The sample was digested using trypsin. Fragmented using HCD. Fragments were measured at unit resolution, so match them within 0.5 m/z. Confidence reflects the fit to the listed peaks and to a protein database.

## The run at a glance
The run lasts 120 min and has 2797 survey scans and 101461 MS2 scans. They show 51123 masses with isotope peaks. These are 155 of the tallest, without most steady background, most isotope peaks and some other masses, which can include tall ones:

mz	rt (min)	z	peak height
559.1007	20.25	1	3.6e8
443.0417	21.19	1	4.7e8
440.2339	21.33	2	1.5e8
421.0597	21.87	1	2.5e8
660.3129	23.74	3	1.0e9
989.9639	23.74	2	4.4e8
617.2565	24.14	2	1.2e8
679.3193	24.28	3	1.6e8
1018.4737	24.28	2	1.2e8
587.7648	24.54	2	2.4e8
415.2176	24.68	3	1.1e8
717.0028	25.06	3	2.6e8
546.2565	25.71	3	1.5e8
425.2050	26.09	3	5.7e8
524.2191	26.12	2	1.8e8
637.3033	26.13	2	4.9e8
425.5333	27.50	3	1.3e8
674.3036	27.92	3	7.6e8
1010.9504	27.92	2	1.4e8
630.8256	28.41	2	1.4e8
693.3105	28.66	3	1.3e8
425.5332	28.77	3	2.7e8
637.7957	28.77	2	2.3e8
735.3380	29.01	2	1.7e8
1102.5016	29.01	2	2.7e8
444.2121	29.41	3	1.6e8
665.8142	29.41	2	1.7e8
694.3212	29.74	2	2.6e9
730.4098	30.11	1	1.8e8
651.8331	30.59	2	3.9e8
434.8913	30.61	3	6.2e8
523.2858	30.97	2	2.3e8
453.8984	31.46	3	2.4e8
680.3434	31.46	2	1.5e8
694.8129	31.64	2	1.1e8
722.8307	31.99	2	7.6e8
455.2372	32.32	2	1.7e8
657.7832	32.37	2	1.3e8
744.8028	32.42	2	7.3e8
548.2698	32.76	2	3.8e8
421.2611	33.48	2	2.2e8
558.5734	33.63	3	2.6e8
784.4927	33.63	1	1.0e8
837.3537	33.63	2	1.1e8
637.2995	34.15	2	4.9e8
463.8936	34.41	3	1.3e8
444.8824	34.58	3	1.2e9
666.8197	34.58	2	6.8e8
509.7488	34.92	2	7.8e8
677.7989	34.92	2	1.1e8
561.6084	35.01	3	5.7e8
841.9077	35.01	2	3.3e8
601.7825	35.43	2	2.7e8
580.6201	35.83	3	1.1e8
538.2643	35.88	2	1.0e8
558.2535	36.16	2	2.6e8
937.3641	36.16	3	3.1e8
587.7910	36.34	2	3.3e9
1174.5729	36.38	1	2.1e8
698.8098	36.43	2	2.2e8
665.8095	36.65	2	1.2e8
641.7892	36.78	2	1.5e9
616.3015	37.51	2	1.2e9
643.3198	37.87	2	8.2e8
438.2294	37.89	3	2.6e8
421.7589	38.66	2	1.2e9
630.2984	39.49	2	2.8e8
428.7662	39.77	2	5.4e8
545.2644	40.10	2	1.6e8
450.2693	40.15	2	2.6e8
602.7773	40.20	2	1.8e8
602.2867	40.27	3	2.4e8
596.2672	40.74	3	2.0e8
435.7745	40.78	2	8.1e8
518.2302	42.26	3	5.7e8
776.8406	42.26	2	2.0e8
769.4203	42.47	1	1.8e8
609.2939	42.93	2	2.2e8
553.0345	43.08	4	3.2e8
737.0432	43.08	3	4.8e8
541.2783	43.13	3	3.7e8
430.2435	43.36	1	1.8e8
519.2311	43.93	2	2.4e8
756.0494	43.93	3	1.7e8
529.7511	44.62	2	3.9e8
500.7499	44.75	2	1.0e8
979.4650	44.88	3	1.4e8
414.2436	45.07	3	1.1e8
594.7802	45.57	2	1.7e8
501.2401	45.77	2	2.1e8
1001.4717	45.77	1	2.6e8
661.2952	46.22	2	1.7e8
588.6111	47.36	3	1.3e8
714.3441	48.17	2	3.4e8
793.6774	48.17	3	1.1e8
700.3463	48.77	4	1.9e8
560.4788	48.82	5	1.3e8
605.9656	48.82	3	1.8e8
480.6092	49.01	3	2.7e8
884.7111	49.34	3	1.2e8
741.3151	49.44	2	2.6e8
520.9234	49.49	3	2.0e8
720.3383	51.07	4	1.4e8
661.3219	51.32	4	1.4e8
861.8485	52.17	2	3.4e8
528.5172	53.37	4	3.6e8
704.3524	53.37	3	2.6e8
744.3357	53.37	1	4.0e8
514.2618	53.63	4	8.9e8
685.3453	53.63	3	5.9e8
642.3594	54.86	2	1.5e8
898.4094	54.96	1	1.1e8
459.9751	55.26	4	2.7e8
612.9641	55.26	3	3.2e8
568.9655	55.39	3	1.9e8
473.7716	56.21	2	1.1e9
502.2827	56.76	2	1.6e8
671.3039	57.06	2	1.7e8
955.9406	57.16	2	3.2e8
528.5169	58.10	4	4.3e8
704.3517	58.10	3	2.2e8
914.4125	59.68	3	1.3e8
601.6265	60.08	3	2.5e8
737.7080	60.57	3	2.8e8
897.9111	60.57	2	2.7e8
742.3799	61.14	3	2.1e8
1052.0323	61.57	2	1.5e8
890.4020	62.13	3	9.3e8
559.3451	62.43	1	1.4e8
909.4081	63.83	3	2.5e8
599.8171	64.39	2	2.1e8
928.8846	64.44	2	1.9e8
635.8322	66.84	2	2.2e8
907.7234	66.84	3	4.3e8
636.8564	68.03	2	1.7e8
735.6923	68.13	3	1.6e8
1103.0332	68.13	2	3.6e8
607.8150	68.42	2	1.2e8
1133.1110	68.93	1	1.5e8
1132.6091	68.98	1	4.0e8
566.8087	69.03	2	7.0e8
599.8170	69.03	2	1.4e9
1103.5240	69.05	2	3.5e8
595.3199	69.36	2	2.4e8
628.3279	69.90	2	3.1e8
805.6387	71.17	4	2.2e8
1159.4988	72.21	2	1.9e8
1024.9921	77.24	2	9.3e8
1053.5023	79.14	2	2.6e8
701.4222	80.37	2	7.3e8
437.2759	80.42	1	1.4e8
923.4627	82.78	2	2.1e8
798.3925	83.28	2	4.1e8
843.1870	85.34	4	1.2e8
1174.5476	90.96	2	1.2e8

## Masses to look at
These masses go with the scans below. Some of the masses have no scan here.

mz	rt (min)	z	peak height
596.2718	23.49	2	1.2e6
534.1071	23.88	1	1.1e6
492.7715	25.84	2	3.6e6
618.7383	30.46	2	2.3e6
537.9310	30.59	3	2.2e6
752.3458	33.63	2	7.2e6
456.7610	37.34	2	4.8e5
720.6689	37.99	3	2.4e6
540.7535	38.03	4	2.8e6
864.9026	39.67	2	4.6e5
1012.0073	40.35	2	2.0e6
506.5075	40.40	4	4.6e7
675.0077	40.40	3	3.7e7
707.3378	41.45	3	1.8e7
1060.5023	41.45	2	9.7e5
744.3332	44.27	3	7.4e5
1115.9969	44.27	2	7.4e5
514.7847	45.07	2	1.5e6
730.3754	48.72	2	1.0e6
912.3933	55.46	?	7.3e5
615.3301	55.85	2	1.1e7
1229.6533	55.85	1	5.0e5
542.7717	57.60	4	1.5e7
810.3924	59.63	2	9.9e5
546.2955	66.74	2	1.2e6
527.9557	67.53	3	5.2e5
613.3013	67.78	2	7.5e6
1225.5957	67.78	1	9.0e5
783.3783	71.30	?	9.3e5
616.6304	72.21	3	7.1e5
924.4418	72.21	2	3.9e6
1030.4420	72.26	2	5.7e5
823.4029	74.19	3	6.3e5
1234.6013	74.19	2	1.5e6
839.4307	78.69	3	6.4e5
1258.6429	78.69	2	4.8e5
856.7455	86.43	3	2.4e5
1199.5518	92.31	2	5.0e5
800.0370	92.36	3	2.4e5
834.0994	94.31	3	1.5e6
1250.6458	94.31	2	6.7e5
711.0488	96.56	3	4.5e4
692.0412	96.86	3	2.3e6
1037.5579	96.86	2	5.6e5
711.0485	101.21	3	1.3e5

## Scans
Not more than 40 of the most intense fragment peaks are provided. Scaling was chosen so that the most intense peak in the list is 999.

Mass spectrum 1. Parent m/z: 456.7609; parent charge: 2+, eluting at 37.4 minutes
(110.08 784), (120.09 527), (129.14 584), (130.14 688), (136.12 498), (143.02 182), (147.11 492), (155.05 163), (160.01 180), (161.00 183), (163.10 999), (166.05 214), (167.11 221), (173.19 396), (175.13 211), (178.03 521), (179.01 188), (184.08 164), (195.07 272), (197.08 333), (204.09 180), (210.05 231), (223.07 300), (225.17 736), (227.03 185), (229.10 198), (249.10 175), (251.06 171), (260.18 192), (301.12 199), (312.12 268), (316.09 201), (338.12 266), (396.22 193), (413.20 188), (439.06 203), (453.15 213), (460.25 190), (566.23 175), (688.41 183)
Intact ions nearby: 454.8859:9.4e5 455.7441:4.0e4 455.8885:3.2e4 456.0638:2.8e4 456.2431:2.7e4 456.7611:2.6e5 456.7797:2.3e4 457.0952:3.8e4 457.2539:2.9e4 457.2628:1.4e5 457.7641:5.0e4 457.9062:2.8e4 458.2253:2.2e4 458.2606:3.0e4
Sequence: SHIDISLK - fairly high
Assigned peaks: immonium H at 110.08, y(1)-H2O at 129.14, y(1) at 147.11, a(2) at 197.08, b(2) at 225.17, y(2) at 260.18, b(3) at 338.12, y(7)^2 at 413.20, b(4) at 453.15, y(4) at 460.25, b(5) at 566.23, y(6) at 688.41

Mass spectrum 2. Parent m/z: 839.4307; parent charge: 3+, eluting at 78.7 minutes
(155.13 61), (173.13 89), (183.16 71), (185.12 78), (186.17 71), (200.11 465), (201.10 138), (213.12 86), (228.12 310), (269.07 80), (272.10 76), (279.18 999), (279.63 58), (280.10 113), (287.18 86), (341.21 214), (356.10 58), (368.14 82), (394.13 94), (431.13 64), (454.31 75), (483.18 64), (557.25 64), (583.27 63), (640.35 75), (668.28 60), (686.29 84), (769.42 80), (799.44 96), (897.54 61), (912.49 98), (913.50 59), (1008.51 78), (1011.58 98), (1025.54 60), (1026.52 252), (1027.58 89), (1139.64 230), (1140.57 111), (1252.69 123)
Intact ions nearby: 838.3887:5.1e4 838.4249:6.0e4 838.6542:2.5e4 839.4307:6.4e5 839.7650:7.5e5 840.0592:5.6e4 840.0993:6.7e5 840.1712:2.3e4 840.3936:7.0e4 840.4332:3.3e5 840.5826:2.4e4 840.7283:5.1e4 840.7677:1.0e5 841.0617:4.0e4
Sequence: NIILEEGKEILVGDVGQTVDDPY - high
Assigned peaks: a(2) at 200.11, b(2) at 228.12, y(2) at 279.18, b(3) at 341.21, y(3) at 394.13, b(4) at 454.31, b(5) at 583.27, b(7) at 769.42, b(8) at 897.54, b(9)-H2O at 1008.51, b(9) at 1026.52, b(9) isotope at 1027.58, b(10) at 1139.64, b(10) isotope at 1140.57, b(11) at 1252.69

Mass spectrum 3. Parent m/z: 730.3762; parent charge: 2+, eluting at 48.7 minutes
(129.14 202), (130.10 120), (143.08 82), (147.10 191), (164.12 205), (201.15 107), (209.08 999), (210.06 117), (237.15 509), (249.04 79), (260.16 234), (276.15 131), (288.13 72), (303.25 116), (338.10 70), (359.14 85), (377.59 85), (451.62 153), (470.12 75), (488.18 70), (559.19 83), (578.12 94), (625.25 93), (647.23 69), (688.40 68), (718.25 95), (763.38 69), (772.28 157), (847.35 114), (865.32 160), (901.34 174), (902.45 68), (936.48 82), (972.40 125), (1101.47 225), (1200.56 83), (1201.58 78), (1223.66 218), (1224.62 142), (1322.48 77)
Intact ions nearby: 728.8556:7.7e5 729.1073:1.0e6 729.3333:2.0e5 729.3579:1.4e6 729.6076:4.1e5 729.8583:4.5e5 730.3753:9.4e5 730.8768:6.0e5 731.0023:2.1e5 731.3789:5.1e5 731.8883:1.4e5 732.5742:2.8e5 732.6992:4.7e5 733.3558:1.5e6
Sequence: AASARQ[Deamidated]GESLEALR - low; alternatively RNGRC[Carbamidomethyl]GAEEGLLK - very low
Assigned peaks, assuming the first: b(2) at 143.08, y(2) at 288.13, y(3) at 359.14, y(4)-H2O at 470.12, y(4) at 488.18, b(7)-H2O at 625.25, y(6) at 688.40, b(8) at 772.28, b(10) at 972.40, b(11) at 1101.47

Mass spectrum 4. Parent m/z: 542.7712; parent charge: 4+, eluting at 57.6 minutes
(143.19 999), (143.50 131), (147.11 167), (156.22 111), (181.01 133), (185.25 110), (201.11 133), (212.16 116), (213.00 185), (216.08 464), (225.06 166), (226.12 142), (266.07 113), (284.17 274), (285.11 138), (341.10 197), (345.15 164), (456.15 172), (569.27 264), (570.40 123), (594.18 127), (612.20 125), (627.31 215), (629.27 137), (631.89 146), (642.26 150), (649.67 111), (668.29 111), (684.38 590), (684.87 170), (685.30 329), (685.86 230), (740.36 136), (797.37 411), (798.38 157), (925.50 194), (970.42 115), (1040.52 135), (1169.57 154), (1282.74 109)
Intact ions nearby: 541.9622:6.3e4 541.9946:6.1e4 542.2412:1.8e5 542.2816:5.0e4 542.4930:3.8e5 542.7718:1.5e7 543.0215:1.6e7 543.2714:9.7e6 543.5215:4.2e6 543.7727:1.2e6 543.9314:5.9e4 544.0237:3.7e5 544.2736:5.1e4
Sequence: not identified

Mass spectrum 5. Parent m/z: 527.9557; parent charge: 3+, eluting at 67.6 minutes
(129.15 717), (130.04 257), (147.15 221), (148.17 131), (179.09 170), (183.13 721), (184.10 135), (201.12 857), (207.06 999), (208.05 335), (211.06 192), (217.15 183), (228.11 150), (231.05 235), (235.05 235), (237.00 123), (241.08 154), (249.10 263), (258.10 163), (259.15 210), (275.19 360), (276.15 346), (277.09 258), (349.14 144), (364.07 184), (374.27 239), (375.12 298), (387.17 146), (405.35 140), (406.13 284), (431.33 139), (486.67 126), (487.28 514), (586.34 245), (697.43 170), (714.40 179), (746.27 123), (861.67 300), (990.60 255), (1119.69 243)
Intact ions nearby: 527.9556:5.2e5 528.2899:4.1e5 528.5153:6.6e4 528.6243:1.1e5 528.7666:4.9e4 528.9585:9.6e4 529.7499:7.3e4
Sequence: EVSFEEFQVLVKK - high
Assigned peaks: y(1)-H2O at 129.15, y(1) at 147.15, a(2) at 201.12, b(2)-H2O at 211.06, y(2)-NH3 at 258.10, y(2) at 275.19, y(3) at 374.27, y(7)^2 at 431.33, y(4) at 487.28, y(5) at 586.34, y(6)-NH3 at 697.43, y(6) at 714.40, y(7) at 861.67, y(8) at 990.60, y(9) at 1119.69

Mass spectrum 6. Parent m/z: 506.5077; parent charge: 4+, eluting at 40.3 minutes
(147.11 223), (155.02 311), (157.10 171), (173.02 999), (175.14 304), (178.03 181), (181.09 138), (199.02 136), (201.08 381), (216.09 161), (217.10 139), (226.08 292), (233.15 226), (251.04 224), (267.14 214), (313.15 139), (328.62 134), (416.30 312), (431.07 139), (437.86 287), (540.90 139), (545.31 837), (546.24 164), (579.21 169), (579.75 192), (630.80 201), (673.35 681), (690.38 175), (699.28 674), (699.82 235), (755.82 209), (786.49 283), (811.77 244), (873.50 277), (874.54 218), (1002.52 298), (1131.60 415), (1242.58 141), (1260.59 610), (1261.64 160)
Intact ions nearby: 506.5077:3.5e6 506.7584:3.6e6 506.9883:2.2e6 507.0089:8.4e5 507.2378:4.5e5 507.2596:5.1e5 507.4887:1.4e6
Sequence: AESPQLHEEESLKEQLR - high
Assigned peaks: y(1)-H2O at 157.10, a(2) at 173.02, y(1) at 175.14, b(2) at 201.08, y(3) at 416.30, y(4) at 545.31, y(4) isotope at 546.24, y(10)^2 at 630.80, y(5) at 673.35, y(11)-H2O^2 at 690.38, y(11)^2 at 699.28, y(12)^2 at 755.82, y(6) at 786.49, y(7) at 873.50, y(8) at 1002.52, y(9) at 1131.60, y(10) at 1260.59, y(10) isotope at 1261.64

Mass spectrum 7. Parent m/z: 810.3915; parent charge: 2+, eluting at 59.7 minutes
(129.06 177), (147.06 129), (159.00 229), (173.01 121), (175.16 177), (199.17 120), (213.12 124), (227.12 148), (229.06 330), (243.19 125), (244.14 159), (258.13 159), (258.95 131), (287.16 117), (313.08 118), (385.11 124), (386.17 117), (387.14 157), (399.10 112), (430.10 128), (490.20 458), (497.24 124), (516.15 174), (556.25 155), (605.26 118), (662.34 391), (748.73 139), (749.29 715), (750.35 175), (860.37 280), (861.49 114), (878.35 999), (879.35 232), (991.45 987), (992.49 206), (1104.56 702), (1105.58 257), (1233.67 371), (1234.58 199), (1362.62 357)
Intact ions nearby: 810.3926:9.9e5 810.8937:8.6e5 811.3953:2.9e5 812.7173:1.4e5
Sequence: SAVEELLESGDSVER - high
Assigned peaks: b(2) at 159.00, y(1) at 175.16, b(3) at 258.13, y(2)-NH3 at 287.16, y(3)-H2O at 385.11, b(4) at 387.14, y(4) at 490.20, b(5) at 516.15, y(5) at 605.26, y(6) at 662.34, y(7) at 749.29, y(7) isotope at 750.35, y(8)-H2O at 860.37, y(8)-H2O isotope at 861.49, y(8) at 878.35, y(8) isotope at 879.35, y(9) at 991.45, y(9) isotope at 992.49, y(10) at 1104.56, y(10) isotope at 1105.58, y(11) at 1233.67, y(11) isotope at 1234.58, y(12) at 1362.62

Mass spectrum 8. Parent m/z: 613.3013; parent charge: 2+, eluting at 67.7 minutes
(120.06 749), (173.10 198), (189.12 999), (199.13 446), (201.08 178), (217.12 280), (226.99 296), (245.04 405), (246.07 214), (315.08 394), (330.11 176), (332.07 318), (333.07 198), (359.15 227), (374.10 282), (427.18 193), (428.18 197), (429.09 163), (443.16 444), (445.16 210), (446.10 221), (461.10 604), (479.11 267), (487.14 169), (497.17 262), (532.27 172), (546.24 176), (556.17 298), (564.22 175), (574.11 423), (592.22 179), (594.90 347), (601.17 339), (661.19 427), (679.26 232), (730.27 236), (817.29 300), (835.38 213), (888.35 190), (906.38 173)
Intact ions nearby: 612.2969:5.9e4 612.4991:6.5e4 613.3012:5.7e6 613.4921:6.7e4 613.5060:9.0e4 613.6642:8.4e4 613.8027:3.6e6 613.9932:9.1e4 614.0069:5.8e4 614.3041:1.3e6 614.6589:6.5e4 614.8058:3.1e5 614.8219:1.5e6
Sequence: EDFSLSSSALIG - fairly high
Assigned peaks: immonium F at 120.06, y(2) at 189.12, a(2) at 217.12, b(2)-H2O at 226.99, b(2) at 245.04, b(3)-H2O at 374.10, b(4)-H2O at 461.10, b(4) at 479.11, a(5) at 564.22, b(5)-H2O at 574.11, b(5) at 592.22, b(6)-H2O at 661.19, b(6) at 679.26, b(8)-H2O at 835.38, b(9)-H2O at 906.38

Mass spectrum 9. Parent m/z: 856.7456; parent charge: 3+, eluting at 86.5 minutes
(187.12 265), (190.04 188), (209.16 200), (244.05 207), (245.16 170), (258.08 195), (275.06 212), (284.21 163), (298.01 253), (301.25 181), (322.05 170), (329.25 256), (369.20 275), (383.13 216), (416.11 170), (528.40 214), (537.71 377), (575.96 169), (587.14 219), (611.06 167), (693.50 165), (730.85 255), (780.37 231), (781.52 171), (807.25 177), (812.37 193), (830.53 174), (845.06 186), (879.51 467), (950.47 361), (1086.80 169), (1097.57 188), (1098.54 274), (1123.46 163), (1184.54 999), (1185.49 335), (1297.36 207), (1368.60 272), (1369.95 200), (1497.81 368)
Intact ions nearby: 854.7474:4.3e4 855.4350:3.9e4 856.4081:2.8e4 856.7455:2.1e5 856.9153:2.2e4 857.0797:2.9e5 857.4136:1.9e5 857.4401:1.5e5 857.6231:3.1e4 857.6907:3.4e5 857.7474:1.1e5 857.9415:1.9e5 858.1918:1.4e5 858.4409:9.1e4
Sequence: EADVNEEGVQEALSFAVSEFNKR - fairly high
Assigned peaks: y(3)^2 at 209.16, b(3)-H2O at 298.01, y(15)^3 at 575.96, y(5) at 693.50, y(6) at 780.37, y(7) at 879.51, y(8) at 950.47, y(9) at 1097.57, y(10) at 1184.54, y(10) isotope at 1185.49, y(12) at 1368.60, y(13) at 1497.81

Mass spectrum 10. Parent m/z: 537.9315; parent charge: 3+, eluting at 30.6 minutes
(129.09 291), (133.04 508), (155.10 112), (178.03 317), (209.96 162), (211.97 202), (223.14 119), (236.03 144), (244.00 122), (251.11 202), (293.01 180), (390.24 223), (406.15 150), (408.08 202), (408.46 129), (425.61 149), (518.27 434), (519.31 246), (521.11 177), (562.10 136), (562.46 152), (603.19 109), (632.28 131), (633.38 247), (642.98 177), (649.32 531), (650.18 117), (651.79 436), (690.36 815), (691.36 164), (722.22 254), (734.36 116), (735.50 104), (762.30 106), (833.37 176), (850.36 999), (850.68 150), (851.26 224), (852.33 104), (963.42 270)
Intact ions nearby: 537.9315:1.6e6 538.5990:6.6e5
Sequence: KDYELLC[Carbamidomethyl]GDNTRK - high
Assigned peaks: y(1)-H2O at 129.09, b(2) at 244.00, b(3)-NH3 at 390.24, y(7)^2 at 425.61, y(4) at 518.27, y(10)^2 at 603.19, b(5)-NH3 at 632.28, y(5) at 633.38, b(5) at 649.32, b(5) isotope at 650.18, y(6) at 690.36, y(6) isotope at 691.36, b(6) at 762.30, y(7)-NH3 at 833.37, y(7) at 850.36, y(8) at 963.42

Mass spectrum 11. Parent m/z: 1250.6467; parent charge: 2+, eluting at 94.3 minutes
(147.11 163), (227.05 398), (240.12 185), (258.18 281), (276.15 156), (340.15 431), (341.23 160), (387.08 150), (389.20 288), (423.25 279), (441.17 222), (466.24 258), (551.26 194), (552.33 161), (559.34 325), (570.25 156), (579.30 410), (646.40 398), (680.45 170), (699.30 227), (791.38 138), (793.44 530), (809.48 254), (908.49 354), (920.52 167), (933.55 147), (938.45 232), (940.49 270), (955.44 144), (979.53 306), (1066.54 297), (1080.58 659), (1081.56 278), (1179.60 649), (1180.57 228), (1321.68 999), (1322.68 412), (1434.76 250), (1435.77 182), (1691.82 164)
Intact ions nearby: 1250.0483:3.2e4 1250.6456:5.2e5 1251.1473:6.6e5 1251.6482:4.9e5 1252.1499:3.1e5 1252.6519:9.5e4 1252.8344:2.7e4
Sequence: [Gln->pyro-Glu]-QKPELTEEQLAAVTADFSGLLEK - high
Assigned peaks: y(1) at 147.11, b(2) at 240.12, y(2)-H2O at 258.18, y(2) at 276.15, y(3) at 389.20, b(4) at 466.24, a(5) at 551.26, y(5) at 559.34, b(5) at 579.30, y(6) at 646.40, b(6) at 680.45, b(7)-H2O at 791.38, y(7) at 793.44, b(7) at 809.48, y(8) at 908.49, b(8)-H2O at 920.52, b(8) at 938.45, y(9) at 979.53, b(9) at 1066.54, y(10) at 1080.58, y(10) isotope at 1081.56, y(11) or b(10) at 1179.60, y(13) at 1321.68, y(13) isotope at 1322.68, y(14) at 1434.76, y(14) isotope at 1435.77, y(16) at 1691.82

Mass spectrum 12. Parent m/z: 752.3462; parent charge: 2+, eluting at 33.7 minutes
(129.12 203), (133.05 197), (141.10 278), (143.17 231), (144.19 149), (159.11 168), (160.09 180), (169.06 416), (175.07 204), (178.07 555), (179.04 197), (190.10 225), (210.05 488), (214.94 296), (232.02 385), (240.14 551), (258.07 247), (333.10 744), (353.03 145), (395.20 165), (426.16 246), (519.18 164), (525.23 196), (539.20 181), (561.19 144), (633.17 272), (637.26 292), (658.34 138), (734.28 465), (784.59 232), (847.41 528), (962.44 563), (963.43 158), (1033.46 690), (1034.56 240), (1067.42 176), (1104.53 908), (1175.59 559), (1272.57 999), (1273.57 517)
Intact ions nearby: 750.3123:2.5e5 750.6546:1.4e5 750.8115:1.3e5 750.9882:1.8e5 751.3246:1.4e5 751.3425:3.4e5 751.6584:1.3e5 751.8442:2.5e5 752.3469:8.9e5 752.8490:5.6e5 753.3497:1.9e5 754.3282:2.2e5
Sequence: AC[Carbamidomethyl]PAAADLTNADGTR - high
Assigned peaks: y(1) at 175.07, b(2) at 232.02, y(2)-H2O at 258.07, y(3) at 333.10, y(5) at 519.18, y(6) at 633.17, y(13)^2 at 637.26, y(7) at 734.28, y(8) at 847.41, y(9) at 962.44, y(9) isotope at 963.43, y(10) at 1033.46, y(10) isotope at 1034.56, y(11) at 1104.53, y(12) at 1175.59, y(13) at 1272.57, y(13) isotope at 1273.57

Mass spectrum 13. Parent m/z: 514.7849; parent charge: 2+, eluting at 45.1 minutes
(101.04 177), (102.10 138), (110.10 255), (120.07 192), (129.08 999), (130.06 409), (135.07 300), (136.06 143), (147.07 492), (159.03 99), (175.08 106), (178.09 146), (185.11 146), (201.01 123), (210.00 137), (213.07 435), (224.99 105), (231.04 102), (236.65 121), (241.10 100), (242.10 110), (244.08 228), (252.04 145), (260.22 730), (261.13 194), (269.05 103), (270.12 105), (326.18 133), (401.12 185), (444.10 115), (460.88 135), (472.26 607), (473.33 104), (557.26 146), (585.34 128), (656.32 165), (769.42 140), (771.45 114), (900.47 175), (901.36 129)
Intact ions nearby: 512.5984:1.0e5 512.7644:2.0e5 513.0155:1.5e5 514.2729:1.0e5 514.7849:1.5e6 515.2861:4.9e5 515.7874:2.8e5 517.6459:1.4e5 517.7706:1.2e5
Sequence: ENLDSPLLK - high
Assigned peaks: y(1)-H2O at 129.08, y(1) at 147.07, b(2) at 244.08, y(2) at 260.22, b(4) at 472.26, b(4) isotope at 473.33, y(5) at 557.26, b(6) at 656.32, b(7) at 769.42

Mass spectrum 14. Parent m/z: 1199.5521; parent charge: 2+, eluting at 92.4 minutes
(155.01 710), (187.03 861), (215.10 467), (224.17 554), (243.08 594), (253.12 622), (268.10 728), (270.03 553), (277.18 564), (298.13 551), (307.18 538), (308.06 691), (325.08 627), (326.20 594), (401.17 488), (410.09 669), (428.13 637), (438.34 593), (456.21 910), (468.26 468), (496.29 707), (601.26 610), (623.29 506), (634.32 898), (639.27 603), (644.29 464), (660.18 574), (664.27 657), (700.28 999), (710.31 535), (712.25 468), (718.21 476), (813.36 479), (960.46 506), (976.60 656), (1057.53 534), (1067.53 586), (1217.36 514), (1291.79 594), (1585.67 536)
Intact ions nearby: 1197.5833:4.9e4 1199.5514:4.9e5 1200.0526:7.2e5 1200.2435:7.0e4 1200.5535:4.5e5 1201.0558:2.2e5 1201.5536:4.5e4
Sequence: GPSTLDELFEELDKNGDGEVSF - fairly high
Assigned peaks: b(2) at 155.01, b(3)-H2O at 224.17, y(2) at 253.12, b(4)-H2O at 325.08, b(5) at 456.21, b(7) at 700.28, y(7) at 710.31, b(8) at 813.36, b(9) at 960.46, y(10) at 1067.53, y(14) at 1585.67

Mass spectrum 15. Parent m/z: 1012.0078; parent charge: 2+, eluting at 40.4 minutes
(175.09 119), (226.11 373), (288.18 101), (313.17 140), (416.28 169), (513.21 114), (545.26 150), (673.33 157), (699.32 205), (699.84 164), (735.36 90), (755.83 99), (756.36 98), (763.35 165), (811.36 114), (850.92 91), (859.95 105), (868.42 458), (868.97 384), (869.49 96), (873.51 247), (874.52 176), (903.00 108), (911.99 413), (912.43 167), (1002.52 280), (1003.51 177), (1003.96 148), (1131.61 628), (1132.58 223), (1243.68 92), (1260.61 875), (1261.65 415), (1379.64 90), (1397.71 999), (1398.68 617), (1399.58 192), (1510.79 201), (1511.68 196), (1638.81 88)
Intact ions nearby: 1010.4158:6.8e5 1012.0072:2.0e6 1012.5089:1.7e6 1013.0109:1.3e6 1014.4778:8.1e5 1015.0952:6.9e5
Same neutral mass as scan 6, in a different charge state and at about the same time. Recurring here: that scan's y(4), y(5), y(7), y(8), y(9), y(10), y(11)^2 and y(12)^2.
Sequence: AESPQLHEEESLKEQLR - high
Assigned peaks: y(1) at 175.09, y(2) or b(3) at 288.18, y(3) at 416.28, b(5) at 513.21, y(4) at 545.26, y(5) at 673.33, y(11)^2 at 699.32, a(7) at 735.36, y(12)^2 at 755.83, b(7) at 763.35, y(14)^2 or b(15)^2 at 868.42, y(7) at 873.51, y(7) isotope at 874.52, y(15)-H2O^2 at 903.00, y(15)^2 at 911.99, y(8) at 1002.52, y(8) isotope at 1003.51, prec-NH3^2 at 1003.96, y(9) at 1131.61, y(9) isotope at 1132.58, y(10)-NH3 at 1243.68, y(10) at 1260.61, y(10) isotope at 1261.65, y(11)-H2O at 1379.64, y(11) at 1397.71, y(11) isotope at 1398.68, y(12) at 1510.79, y(12) isotope at 1511.68, y(13) at 1638.81

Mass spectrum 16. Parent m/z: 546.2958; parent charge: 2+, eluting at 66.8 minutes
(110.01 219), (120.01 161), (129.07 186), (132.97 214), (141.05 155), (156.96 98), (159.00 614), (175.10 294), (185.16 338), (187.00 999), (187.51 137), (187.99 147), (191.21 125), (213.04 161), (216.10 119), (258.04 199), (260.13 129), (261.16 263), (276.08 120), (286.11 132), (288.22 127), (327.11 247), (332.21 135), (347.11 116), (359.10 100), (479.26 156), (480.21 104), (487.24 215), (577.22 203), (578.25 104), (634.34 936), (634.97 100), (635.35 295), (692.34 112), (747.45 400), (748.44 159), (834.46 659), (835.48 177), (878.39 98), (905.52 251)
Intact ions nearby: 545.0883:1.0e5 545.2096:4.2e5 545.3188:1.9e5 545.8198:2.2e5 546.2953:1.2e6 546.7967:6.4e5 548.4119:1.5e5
Sequence: DAASIFQALR - high
Assigned peaks: immonium F at 120.01, a(2) at 159.00, y(1) at 175.10, b(2) at 187.00, b(3) at 258.04, y(2) at 288.22, b(4)-H2O at 327.11, y(3) at 359.10, y(4) at 487.24, y(5) at 634.34, y(6) at 747.45, y(6) isotope at 748.44, y(7) at 834.46, y(7) isotope at 835.48, y(8) at 905.52

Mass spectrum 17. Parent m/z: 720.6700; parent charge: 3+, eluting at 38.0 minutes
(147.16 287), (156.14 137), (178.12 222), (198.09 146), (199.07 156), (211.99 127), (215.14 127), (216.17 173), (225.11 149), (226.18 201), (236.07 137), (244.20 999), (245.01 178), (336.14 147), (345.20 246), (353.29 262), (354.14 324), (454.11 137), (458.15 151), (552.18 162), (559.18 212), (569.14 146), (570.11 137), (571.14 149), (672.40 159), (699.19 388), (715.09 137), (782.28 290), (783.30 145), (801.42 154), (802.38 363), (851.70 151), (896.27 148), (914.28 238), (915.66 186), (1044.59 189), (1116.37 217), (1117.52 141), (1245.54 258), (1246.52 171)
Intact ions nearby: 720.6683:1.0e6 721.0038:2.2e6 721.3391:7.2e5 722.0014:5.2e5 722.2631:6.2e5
Sequence: TDHSEETNSDELSKELTPK - high
Assigned peaks: y(1) at 147.16, b(2)-H2O at 199.07, y(2)-H2O at 226.18, y(2) at 244.20, b(3)-H2O at 336.14, y(3) at 345.20, b(3) at 354.14, b(5)-H2O at 552.18, b(10)^2 at 559.18, b(6) at 699.19, b(7)-H2O at 782.28, b(7)-H2O isotope at 783.30, y(7) at 802.38, b(15)^2 or y(15)-H2O^2 at 851.70, b(8)-H2O at 896.27, b(8) at 914.28, y(8) at 915.66, y(9) at 1044.59, b(10) at 1116.37, b(10) isotope at 1117.52, b(11) at 1245.54

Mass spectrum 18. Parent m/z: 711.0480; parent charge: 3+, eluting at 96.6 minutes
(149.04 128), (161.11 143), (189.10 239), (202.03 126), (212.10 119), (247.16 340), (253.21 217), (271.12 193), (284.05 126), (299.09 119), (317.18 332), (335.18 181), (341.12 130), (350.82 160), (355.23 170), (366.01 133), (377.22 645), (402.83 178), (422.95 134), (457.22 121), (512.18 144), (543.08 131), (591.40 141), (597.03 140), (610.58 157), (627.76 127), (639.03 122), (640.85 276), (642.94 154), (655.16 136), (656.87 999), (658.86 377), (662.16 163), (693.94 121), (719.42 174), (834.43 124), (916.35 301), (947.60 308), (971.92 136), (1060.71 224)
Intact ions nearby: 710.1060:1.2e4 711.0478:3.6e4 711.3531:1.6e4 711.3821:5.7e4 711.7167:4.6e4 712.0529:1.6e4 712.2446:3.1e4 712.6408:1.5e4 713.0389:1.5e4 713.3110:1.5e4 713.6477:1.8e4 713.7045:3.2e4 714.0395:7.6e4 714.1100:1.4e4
Sequence: STIANYLNH[Carbamidomethyl]LIDIGVAGFR - low
Assigned peaks: a(2) at 161.11, b(2) at 189.10, b(4)-H2O at 355.23, y(12)^3 at 457.22, y(11)^2 at 627.76, y(7) at 719.42, y(8) at 834.43, y(9) at 947.60, y(17)^2 at 971.92, y(10) at 1060.71

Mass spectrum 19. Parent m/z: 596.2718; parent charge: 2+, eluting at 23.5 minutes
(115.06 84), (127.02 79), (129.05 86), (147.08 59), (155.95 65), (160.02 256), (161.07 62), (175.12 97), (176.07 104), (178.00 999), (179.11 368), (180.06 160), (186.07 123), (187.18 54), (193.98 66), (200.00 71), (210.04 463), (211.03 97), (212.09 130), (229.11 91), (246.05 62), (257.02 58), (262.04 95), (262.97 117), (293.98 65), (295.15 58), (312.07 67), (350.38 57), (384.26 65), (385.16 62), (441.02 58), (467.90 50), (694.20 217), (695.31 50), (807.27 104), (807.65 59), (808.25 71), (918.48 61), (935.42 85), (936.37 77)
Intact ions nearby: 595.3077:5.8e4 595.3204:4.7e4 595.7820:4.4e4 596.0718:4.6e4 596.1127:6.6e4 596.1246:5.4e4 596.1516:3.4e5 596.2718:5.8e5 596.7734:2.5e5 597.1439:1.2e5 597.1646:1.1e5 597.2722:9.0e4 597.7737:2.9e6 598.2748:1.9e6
Sequence: GAGAQIC[Carbamidomethyl]QAC[Carbamidomethyl]R - fairly high
Assigned peaks: b(2) at 129.05, y(1) at 175.12, b(3) at 186.07, a(4) at 229.11, b(4) at 257.02, b(5) at 385.16, y(5) at 694.20, y(5) isotope at 695.31, y(6) at 807.27, y(7)-NH3 at 918.48, y(7) at 935.42

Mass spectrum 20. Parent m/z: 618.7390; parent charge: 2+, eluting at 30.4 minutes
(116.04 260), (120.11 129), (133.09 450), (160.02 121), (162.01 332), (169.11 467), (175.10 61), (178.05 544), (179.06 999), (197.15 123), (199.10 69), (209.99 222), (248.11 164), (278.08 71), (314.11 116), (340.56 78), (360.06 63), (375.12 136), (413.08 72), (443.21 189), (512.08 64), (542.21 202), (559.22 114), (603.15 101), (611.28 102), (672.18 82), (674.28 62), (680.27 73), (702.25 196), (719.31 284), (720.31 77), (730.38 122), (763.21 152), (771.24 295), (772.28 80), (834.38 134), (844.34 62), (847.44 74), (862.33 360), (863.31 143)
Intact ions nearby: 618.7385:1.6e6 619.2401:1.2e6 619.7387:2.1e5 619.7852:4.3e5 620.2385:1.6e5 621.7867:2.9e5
Sequence: VPTDEC[Carbamidomethyl]C[Carbamidomethyl]PVC[Carbamidomethyl] - high
Assigned peaks: y(1)-NH3 at 162.01, a(2) at 169.11, y(1) at 179.06, b(2) at 197.15, y(2) at 278.08, y(3) at 375.12, b(4) at 413.08, b(5) at 542.21, a(6) at 674.28, b(6) at 702.25, b(7)-H2O at 844.34, b(7) at 862.33, b(7) isotope at 863.31

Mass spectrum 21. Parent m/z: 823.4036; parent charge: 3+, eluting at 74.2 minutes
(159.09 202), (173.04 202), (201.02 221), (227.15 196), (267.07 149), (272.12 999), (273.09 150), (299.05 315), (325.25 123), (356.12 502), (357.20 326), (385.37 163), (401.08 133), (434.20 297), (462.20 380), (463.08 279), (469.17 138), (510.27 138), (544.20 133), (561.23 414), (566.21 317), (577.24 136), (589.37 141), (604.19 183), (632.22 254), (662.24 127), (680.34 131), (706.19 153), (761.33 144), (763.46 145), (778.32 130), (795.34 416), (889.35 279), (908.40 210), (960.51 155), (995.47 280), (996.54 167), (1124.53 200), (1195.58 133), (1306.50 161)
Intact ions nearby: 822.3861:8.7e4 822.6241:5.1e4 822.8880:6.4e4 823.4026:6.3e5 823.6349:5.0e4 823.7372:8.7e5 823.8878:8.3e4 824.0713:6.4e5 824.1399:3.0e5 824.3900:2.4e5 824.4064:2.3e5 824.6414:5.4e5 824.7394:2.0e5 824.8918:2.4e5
Sequence: TGLIPSNYVAEQAESIDNPLHEA - high
Assigned peaks: b(2) at 159.09, y(2)-H2O at 201.02, b(3) at 272.12, y(3) at 356.12, b(4) at 385.37, y(4) at 469.17, y(5) at 566.21, y(11)-H2O^2 at 589.37, y(12)^2 or y(6)-H2O at 662.24, y(6) at 680.34, y(7)-NH3 at 778.32, y(7) at 795.34, y(8) at 908.40, y(9) at 995.47, y(9) isotope at 996.54, y(10) at 1124.53, y(11) at 1195.58

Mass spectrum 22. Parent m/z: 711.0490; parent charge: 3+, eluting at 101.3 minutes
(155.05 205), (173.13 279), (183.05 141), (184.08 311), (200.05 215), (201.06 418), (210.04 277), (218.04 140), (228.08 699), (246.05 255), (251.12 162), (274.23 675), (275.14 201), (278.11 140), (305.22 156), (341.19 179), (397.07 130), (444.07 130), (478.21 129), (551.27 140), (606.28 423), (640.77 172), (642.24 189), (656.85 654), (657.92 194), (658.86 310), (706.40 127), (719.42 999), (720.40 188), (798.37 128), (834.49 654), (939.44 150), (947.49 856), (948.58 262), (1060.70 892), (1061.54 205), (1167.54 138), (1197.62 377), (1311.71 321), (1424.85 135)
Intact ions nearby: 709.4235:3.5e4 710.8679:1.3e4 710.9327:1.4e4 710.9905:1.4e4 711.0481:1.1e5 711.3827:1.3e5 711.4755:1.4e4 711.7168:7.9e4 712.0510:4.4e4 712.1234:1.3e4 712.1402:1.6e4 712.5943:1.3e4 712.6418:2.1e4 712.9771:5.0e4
Sequence: [Carbamidomethyl]-STIANYLNHLIDIGVAGFR - medium
Assigned peaks: a(2) at 218.04, b(2)-H2O at 228.08, b(2) at 246.05, y(2)-NH3 at 305.22, b(3)-H2O at 341.19, y(6) at 606.28, b(11)-NH3^2 or b(11)-H2O^2 at 640.77, y(12)^2 at 656.85, y(7) at 719.42, y(7) isotope at 720.40, y(8) at 834.49, y(9) at 947.49, y(9) isotope at 948.58, y(10) at 1060.70, y(10) isotope at 1061.54, b(10)-NH3 at 1167.54, y(11) at 1197.62, y(12) at 1311.71, y(13) at 1424.85

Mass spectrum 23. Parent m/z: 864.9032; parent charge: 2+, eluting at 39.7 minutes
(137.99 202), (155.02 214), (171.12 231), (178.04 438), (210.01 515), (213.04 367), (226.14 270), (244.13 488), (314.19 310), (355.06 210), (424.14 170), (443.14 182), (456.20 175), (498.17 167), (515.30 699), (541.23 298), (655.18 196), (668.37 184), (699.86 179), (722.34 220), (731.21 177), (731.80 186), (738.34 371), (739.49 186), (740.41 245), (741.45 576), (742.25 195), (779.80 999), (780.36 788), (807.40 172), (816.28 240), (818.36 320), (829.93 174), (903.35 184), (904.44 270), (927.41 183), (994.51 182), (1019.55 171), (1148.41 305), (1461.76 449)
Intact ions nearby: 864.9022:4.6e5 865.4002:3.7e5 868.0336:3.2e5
Sequence: LGPPSEEDYPQ[Deamidated]PSSPK - fairly high
Assigned peaks: b(2) at 171.12, y(2)-H2O at 226.14, y(2) at 244.13, y(3)-NH3 at 314.19, y(5)-NH3 at 498.17, y(5) at 515.30, y(13)-H2O^2 at 722.34, y(13)^2 at 731.80, y(7) at 741.45, y(7) isotope at 742.25, y(14)^2 at 779.80, b(8)-H2O at 807.40, y(8) at 904.44, y(9) at 1019.55, y(10) at 1148.41, y(13) at 1461.76

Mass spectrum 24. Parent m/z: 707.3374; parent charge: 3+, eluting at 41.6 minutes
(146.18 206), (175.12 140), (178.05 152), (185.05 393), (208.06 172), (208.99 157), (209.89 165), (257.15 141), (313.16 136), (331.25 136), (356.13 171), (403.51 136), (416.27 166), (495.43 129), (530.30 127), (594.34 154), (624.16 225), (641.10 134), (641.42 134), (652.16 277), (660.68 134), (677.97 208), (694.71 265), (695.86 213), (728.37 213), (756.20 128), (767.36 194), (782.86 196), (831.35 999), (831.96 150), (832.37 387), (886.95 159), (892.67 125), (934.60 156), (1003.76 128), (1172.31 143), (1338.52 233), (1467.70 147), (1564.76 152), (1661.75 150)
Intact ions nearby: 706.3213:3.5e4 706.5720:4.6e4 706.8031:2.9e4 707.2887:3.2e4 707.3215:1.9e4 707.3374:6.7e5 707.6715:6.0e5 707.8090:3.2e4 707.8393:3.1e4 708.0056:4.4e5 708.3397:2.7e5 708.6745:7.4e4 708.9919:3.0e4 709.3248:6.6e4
Sequence: TTQQPPEEC[Carbamidomethyl]DFKENGLVK - fairly high
Assigned peaks: a(2) at 175.12, b(2)-H2O at 185.05, b(3)-H2O at 313.16, b(3) at 331.25, y(4) at 416.27, y(5) at 530.30, y(6)-H2O at 641.42, y(13)^2 at 782.86, y(14)^2 at 831.35, y(8) at 934.60, y(11) at 1338.52, y(12) at 1467.70, y(13) at 1564.76, y(14) at 1661.75

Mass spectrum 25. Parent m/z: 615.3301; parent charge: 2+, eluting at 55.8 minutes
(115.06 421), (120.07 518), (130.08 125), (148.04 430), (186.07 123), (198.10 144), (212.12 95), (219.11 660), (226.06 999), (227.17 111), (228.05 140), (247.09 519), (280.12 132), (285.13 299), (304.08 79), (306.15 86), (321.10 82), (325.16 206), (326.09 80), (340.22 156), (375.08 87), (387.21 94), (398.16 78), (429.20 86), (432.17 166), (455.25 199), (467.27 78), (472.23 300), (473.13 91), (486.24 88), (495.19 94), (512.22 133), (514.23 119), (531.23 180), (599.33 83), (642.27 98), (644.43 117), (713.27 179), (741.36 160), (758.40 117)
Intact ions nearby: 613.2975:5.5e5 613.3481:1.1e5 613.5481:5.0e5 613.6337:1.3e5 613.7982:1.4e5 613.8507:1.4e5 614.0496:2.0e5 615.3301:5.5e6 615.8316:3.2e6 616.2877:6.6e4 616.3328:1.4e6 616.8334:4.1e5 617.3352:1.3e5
Sequence: FVGQVLNPQVE - high
Assigned peaks: y(1) at 148.04, a(2) at 219.11, y(2) or b(2) at 247.09, b(3) at 304.08, y(3) at 375.08, b(4) at 432.17, y(4) at 472.23, y(4) isotope at 473.13, b(5)-NH3 at 514.23, b(5) at 531.23, b(6) at 644.43, b(7)-NH3 at 741.36, b(7) at 758.40

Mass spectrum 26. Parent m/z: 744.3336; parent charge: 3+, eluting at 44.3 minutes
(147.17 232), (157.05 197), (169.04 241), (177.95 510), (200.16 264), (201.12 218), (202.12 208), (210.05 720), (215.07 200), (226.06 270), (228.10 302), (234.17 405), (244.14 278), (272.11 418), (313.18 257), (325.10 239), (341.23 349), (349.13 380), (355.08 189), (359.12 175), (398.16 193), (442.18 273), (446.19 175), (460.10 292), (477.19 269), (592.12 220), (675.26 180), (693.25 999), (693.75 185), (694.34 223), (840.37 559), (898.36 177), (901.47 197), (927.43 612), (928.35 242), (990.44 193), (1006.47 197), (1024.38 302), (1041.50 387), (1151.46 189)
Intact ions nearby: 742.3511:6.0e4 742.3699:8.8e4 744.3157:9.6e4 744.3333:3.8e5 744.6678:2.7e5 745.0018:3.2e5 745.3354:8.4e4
Sequence: VDGVTQNSNFQNSFTDQDSK - high
Assigned peaks: y(1) at 147.17, b(2) at 215.07, y(2) at 234.17, a(3) at 244.14, b(3) at 272.11, y(3) at 349.13, y(4)-NH3 at 460.10, y(4) at 477.19, y(5) at 592.12, y(6)-H2O at 675.26, y(6) at 693.25, y(7) at 840.37, b(9)-NH3 at 898.36, y(8) at 927.43, y(8) isotope at 928.35, b(18)-H2O^2 at 990.44, y(9)-NH3 at 1024.38, y(9) at 1041.50, y(10)-H2O at 1151.46

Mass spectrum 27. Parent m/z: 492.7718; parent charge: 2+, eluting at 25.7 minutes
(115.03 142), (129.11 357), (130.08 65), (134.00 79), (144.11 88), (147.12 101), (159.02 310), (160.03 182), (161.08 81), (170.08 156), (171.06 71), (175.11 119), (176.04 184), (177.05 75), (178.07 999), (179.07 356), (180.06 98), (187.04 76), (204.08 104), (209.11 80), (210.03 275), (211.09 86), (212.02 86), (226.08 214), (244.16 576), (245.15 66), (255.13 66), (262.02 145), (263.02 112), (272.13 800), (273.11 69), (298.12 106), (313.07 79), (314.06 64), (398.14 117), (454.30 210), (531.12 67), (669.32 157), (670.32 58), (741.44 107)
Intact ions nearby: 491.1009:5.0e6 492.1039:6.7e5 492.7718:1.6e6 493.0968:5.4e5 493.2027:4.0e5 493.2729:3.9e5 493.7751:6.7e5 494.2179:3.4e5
Sequence: DKATDPLPK - high
Assigned peaks: y(1)-H2O at 129.11, y(1) at 147.12, b(2)-H2O at 226.08, y(2) or b(2) at 244.16, b(3)-NH3 at 298.12, b(4)-H2O at 398.14, y(4) at 454.30, b(5) at 531.12, y(7) or b(7) at 741.44

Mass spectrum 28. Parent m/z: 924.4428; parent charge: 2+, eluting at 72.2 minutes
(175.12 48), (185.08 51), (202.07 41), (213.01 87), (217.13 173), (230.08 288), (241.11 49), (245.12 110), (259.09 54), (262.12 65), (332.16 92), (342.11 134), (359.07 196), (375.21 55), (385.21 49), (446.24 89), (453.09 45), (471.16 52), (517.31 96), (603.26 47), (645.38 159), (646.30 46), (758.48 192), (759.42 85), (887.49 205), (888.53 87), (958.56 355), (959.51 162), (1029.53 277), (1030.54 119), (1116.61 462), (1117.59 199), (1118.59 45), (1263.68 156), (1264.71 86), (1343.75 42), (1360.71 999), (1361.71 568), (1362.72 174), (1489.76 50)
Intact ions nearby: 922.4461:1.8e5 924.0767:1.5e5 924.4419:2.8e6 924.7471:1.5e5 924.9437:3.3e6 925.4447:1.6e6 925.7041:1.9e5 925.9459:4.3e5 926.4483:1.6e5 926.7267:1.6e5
Sequence: DNEEPFSAAEIQAALSR - high
Assigned peaks: y(1) at 175.12, a(2) at 202.07, b(2)-NH3 at 213.01, b(2) at 230.08, y(2)-NH3 at 245.12, y(2) at 262.12, b(3)-NH3 at 342.11, b(3) at 359.07, y(3) at 375.21, y(4) at 446.24, b(4)-NH3 at 471.16, y(5) at 517.31, y(6) at 645.38, y(6) isotope at 646.30, y(7) at 758.48, y(7) isotope at 759.42, y(8) at 887.49, y(8) isotope at 888.53, y(9) at 958.56, y(9) isotope at 959.51, y(10) at 1029.53, y(10) isotope at 1030.54, y(11) at 1116.61, y(11) isotope at 1117.59, y(12) at 1263.68, y(12) isotope at 1264.71, y(13)-NH3 at 1343.75, y(13) at 1360.71, y(13) isotope at 1361.71, y(14) at 1489.76

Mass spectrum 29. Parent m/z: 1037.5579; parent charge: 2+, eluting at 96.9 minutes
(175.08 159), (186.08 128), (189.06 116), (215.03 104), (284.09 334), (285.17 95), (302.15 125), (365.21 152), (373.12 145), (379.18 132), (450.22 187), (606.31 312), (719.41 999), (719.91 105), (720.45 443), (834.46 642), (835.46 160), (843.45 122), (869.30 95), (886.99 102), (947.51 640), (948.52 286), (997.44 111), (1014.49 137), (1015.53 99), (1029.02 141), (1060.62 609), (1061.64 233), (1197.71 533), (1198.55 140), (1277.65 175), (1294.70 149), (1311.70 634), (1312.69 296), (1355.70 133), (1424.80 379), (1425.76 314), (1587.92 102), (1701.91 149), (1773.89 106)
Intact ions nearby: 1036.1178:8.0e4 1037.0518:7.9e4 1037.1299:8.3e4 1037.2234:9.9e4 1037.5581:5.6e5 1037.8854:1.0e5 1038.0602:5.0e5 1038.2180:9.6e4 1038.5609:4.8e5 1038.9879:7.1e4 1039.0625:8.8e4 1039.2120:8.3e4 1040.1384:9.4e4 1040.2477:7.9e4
Sequence: STIANYLNHLIDIGVAGFR - high
Assigned peaks: y(1) at 175.08, b(2) at 189.06, b(3)-H2O at 284.09, b(3) at 302.15, b(4) at 373.12, y(3) at 379.18, y(4) at 450.22, y(6) at 606.31, y(7) at 719.41, y(8) at 834.46, y(8) isotope at 835.46, y(16)^2 at 886.99, y(9) at 947.51, y(9) isotope at 948.52, b(9)-NH3 at 997.44, b(9) at 1014.49, b(9) isotope at 1015.53, y(10) at 1060.62, y(10) isotope at 1061.64, y(11) at 1197.71, y(11) isotope at 1198.55, y(12)-NH3 at 1294.70, y(12) at 1311.70, y(12) isotope at 1312.69, b(12) at 1355.70, y(13) at 1424.80, y(13) isotope at 1425.76, y(14) at 1587.92, y(15) at 1701.91

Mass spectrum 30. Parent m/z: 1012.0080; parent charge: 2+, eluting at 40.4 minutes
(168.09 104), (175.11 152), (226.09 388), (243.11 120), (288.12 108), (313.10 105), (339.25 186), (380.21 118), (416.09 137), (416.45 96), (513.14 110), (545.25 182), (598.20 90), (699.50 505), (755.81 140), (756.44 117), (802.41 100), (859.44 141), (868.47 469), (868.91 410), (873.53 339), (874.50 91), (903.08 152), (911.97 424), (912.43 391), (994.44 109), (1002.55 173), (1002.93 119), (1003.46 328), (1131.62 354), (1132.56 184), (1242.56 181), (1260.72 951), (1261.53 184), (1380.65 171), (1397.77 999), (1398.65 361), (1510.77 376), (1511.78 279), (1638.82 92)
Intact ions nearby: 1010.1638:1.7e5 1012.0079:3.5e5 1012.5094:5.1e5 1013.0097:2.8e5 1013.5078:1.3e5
The same neutral mass as scan 6, at another charge and at about the same time. Shared peaks include that scan's y(3), y(4), y(7), y(8), y(9), y(10), y(11)^2 and y(12)^2.
Sequence: AESPQLHEEESLKEQLR - high
Assigned peaks: y(1) at 175.11, b(3) or y(2) at 288.12, y(3) at 416.09, b(5) at 513.14, y(4) at 545.25, a(6) at 598.20, y(11)^2 at 699.50, y(12)^2 at 755.81, y(14)-H2O^2 or b(15)-H2O^2 at 859.44, y(14)^2 or b(15)^2 at 868.47, y(7) at 873.53, y(7) isotope at 874.50, y(15)-H2O^2 at 903.08, y(15)^2 at 911.97, y(8) at 1002.55, prec-H2O^2 at 1002.93, y(9) at 1131.62, y(9) isotope at 1132.56, y(10)-H2O at 1242.56, y(10) at 1260.72, y(10) isotope at 1261.53, y(11)-NH3 at 1380.65, y(11) at 1397.77, y(11) isotope at 1398.65, y(12) at 1510.77, y(12) isotope at 1511.78, y(13) at 1638.82

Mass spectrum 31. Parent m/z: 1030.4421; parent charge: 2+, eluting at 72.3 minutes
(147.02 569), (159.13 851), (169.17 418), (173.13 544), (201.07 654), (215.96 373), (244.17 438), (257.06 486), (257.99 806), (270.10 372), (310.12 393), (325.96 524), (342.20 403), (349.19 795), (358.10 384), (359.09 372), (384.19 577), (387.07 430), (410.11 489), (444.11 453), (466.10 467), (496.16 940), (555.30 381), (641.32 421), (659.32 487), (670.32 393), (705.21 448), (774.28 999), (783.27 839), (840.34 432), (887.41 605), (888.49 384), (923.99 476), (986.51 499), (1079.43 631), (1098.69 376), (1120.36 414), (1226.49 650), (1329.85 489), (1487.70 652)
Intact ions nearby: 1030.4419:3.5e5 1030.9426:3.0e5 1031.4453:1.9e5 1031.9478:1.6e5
Sequence: AEGEWEDQEVLDYFSDK - high
Assigned peaks: y(1) at 147.02, immonium W at 159.13, a(2) at 173.13, b(2) at 201.07, b(3) at 257.99, y(3) at 349.19, b(4) at 387.07, y(4) at 496.16, b(5)-H2O at 555.30, y(5) at 659.32, y(6) at 774.28, y(7) at 887.41, y(7) isotope at 888.49, y(8) at 986.51, y(12) at 1487.70

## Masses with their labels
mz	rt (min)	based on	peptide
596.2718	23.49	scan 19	GAGAQIC[Carbamidomethyl]QAC[Carbamidomethyl]R
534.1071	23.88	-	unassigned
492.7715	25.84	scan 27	DKATDPLPK
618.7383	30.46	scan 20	VPTDEC[Carbamidomethyl]C[Carbamidomethyl]PVC[Carbamidomethyl]
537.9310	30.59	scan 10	KDYELLC[Carbamidomethyl]GDNTRK
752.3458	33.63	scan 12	AC[Carbamidomethyl]PAAADLTNADGTR
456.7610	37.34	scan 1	SHIDISLK
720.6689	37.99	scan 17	TDHSEETNSDELSKELTPK
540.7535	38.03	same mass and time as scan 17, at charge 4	TDHSEETNSDELSKELTPK
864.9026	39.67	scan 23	LGPPSEEDYPQ[Deamidated]PSSPK
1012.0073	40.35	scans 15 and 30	AESPQLHEEESLKEQLR
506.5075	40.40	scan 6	AESPQLHEEESLKEQLR
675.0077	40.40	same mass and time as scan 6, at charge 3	AESPQLHEEESLKEQLR
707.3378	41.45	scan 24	TTQQPPEEC[Carbamidomethyl]DFKENGLVK
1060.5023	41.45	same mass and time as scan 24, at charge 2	TTQQPPEEC[Carbamidomethyl]DFKENGLVK
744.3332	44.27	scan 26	VDGVTQNSNFQNSFTDQDSK
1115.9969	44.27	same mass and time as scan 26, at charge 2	VDGVTQNSNFQNSFTDQDSK
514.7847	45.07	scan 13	ENLDSPLLK
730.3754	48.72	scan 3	AASARQ[Deamidated]GESLEALR (uncertain)
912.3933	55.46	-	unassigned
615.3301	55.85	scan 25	FVGQVLNPQVE
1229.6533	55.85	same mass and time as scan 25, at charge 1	FVGQVLNPQVE
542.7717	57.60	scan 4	unassigned
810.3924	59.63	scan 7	SAVEELLESGDSVER
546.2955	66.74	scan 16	DAASIFQALR
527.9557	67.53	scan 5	EVSFEEFQVLVKK
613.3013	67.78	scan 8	EDFSLSSSALIG
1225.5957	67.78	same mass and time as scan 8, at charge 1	EDFSLSSSALIG
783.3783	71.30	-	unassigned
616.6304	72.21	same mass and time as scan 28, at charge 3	DNEEPFSAAEIQAALSR
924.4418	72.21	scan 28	DNEEPFSAAEIQAALSR
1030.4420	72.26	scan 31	AEGEWEDQEVLDYFSDK
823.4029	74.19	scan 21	TGLIPSNYVAEQAESIDNPLHEA
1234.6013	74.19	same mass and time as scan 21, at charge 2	TGLIPSNYVAEQAESIDNPLHEA
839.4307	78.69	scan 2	NIILEEGKEILVGDVGQTVDDPY
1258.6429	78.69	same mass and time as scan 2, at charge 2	NIILEEGKEILVGDVGQTVDDPY
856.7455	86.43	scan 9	EADVNEEGVQEALSFAVSEFNKR
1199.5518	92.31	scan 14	GPSTLDELFEELDKNGDGEVSF
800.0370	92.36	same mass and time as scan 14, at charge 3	GPSTLDELFEELDKNGDGEVSF
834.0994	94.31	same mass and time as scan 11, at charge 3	[Gln->pyro-Glu]-QKPELTEEQLAAVTADFSGLLEK
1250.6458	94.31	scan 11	[Gln->pyro-Glu]-QKPELTEEQLAAVTADFSGLLEK
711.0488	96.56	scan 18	STIANYLNH[Carbamidomethyl]LIDIGVAGFR (only a guess)
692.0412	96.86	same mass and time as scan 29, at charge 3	STIANYLNHLIDIGVAGFR
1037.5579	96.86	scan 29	STIANYLNHLIDIGVAGFR
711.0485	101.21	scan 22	[Carbamidomethyl]-STIANYLNHLIDIGVAGFR (uncertain)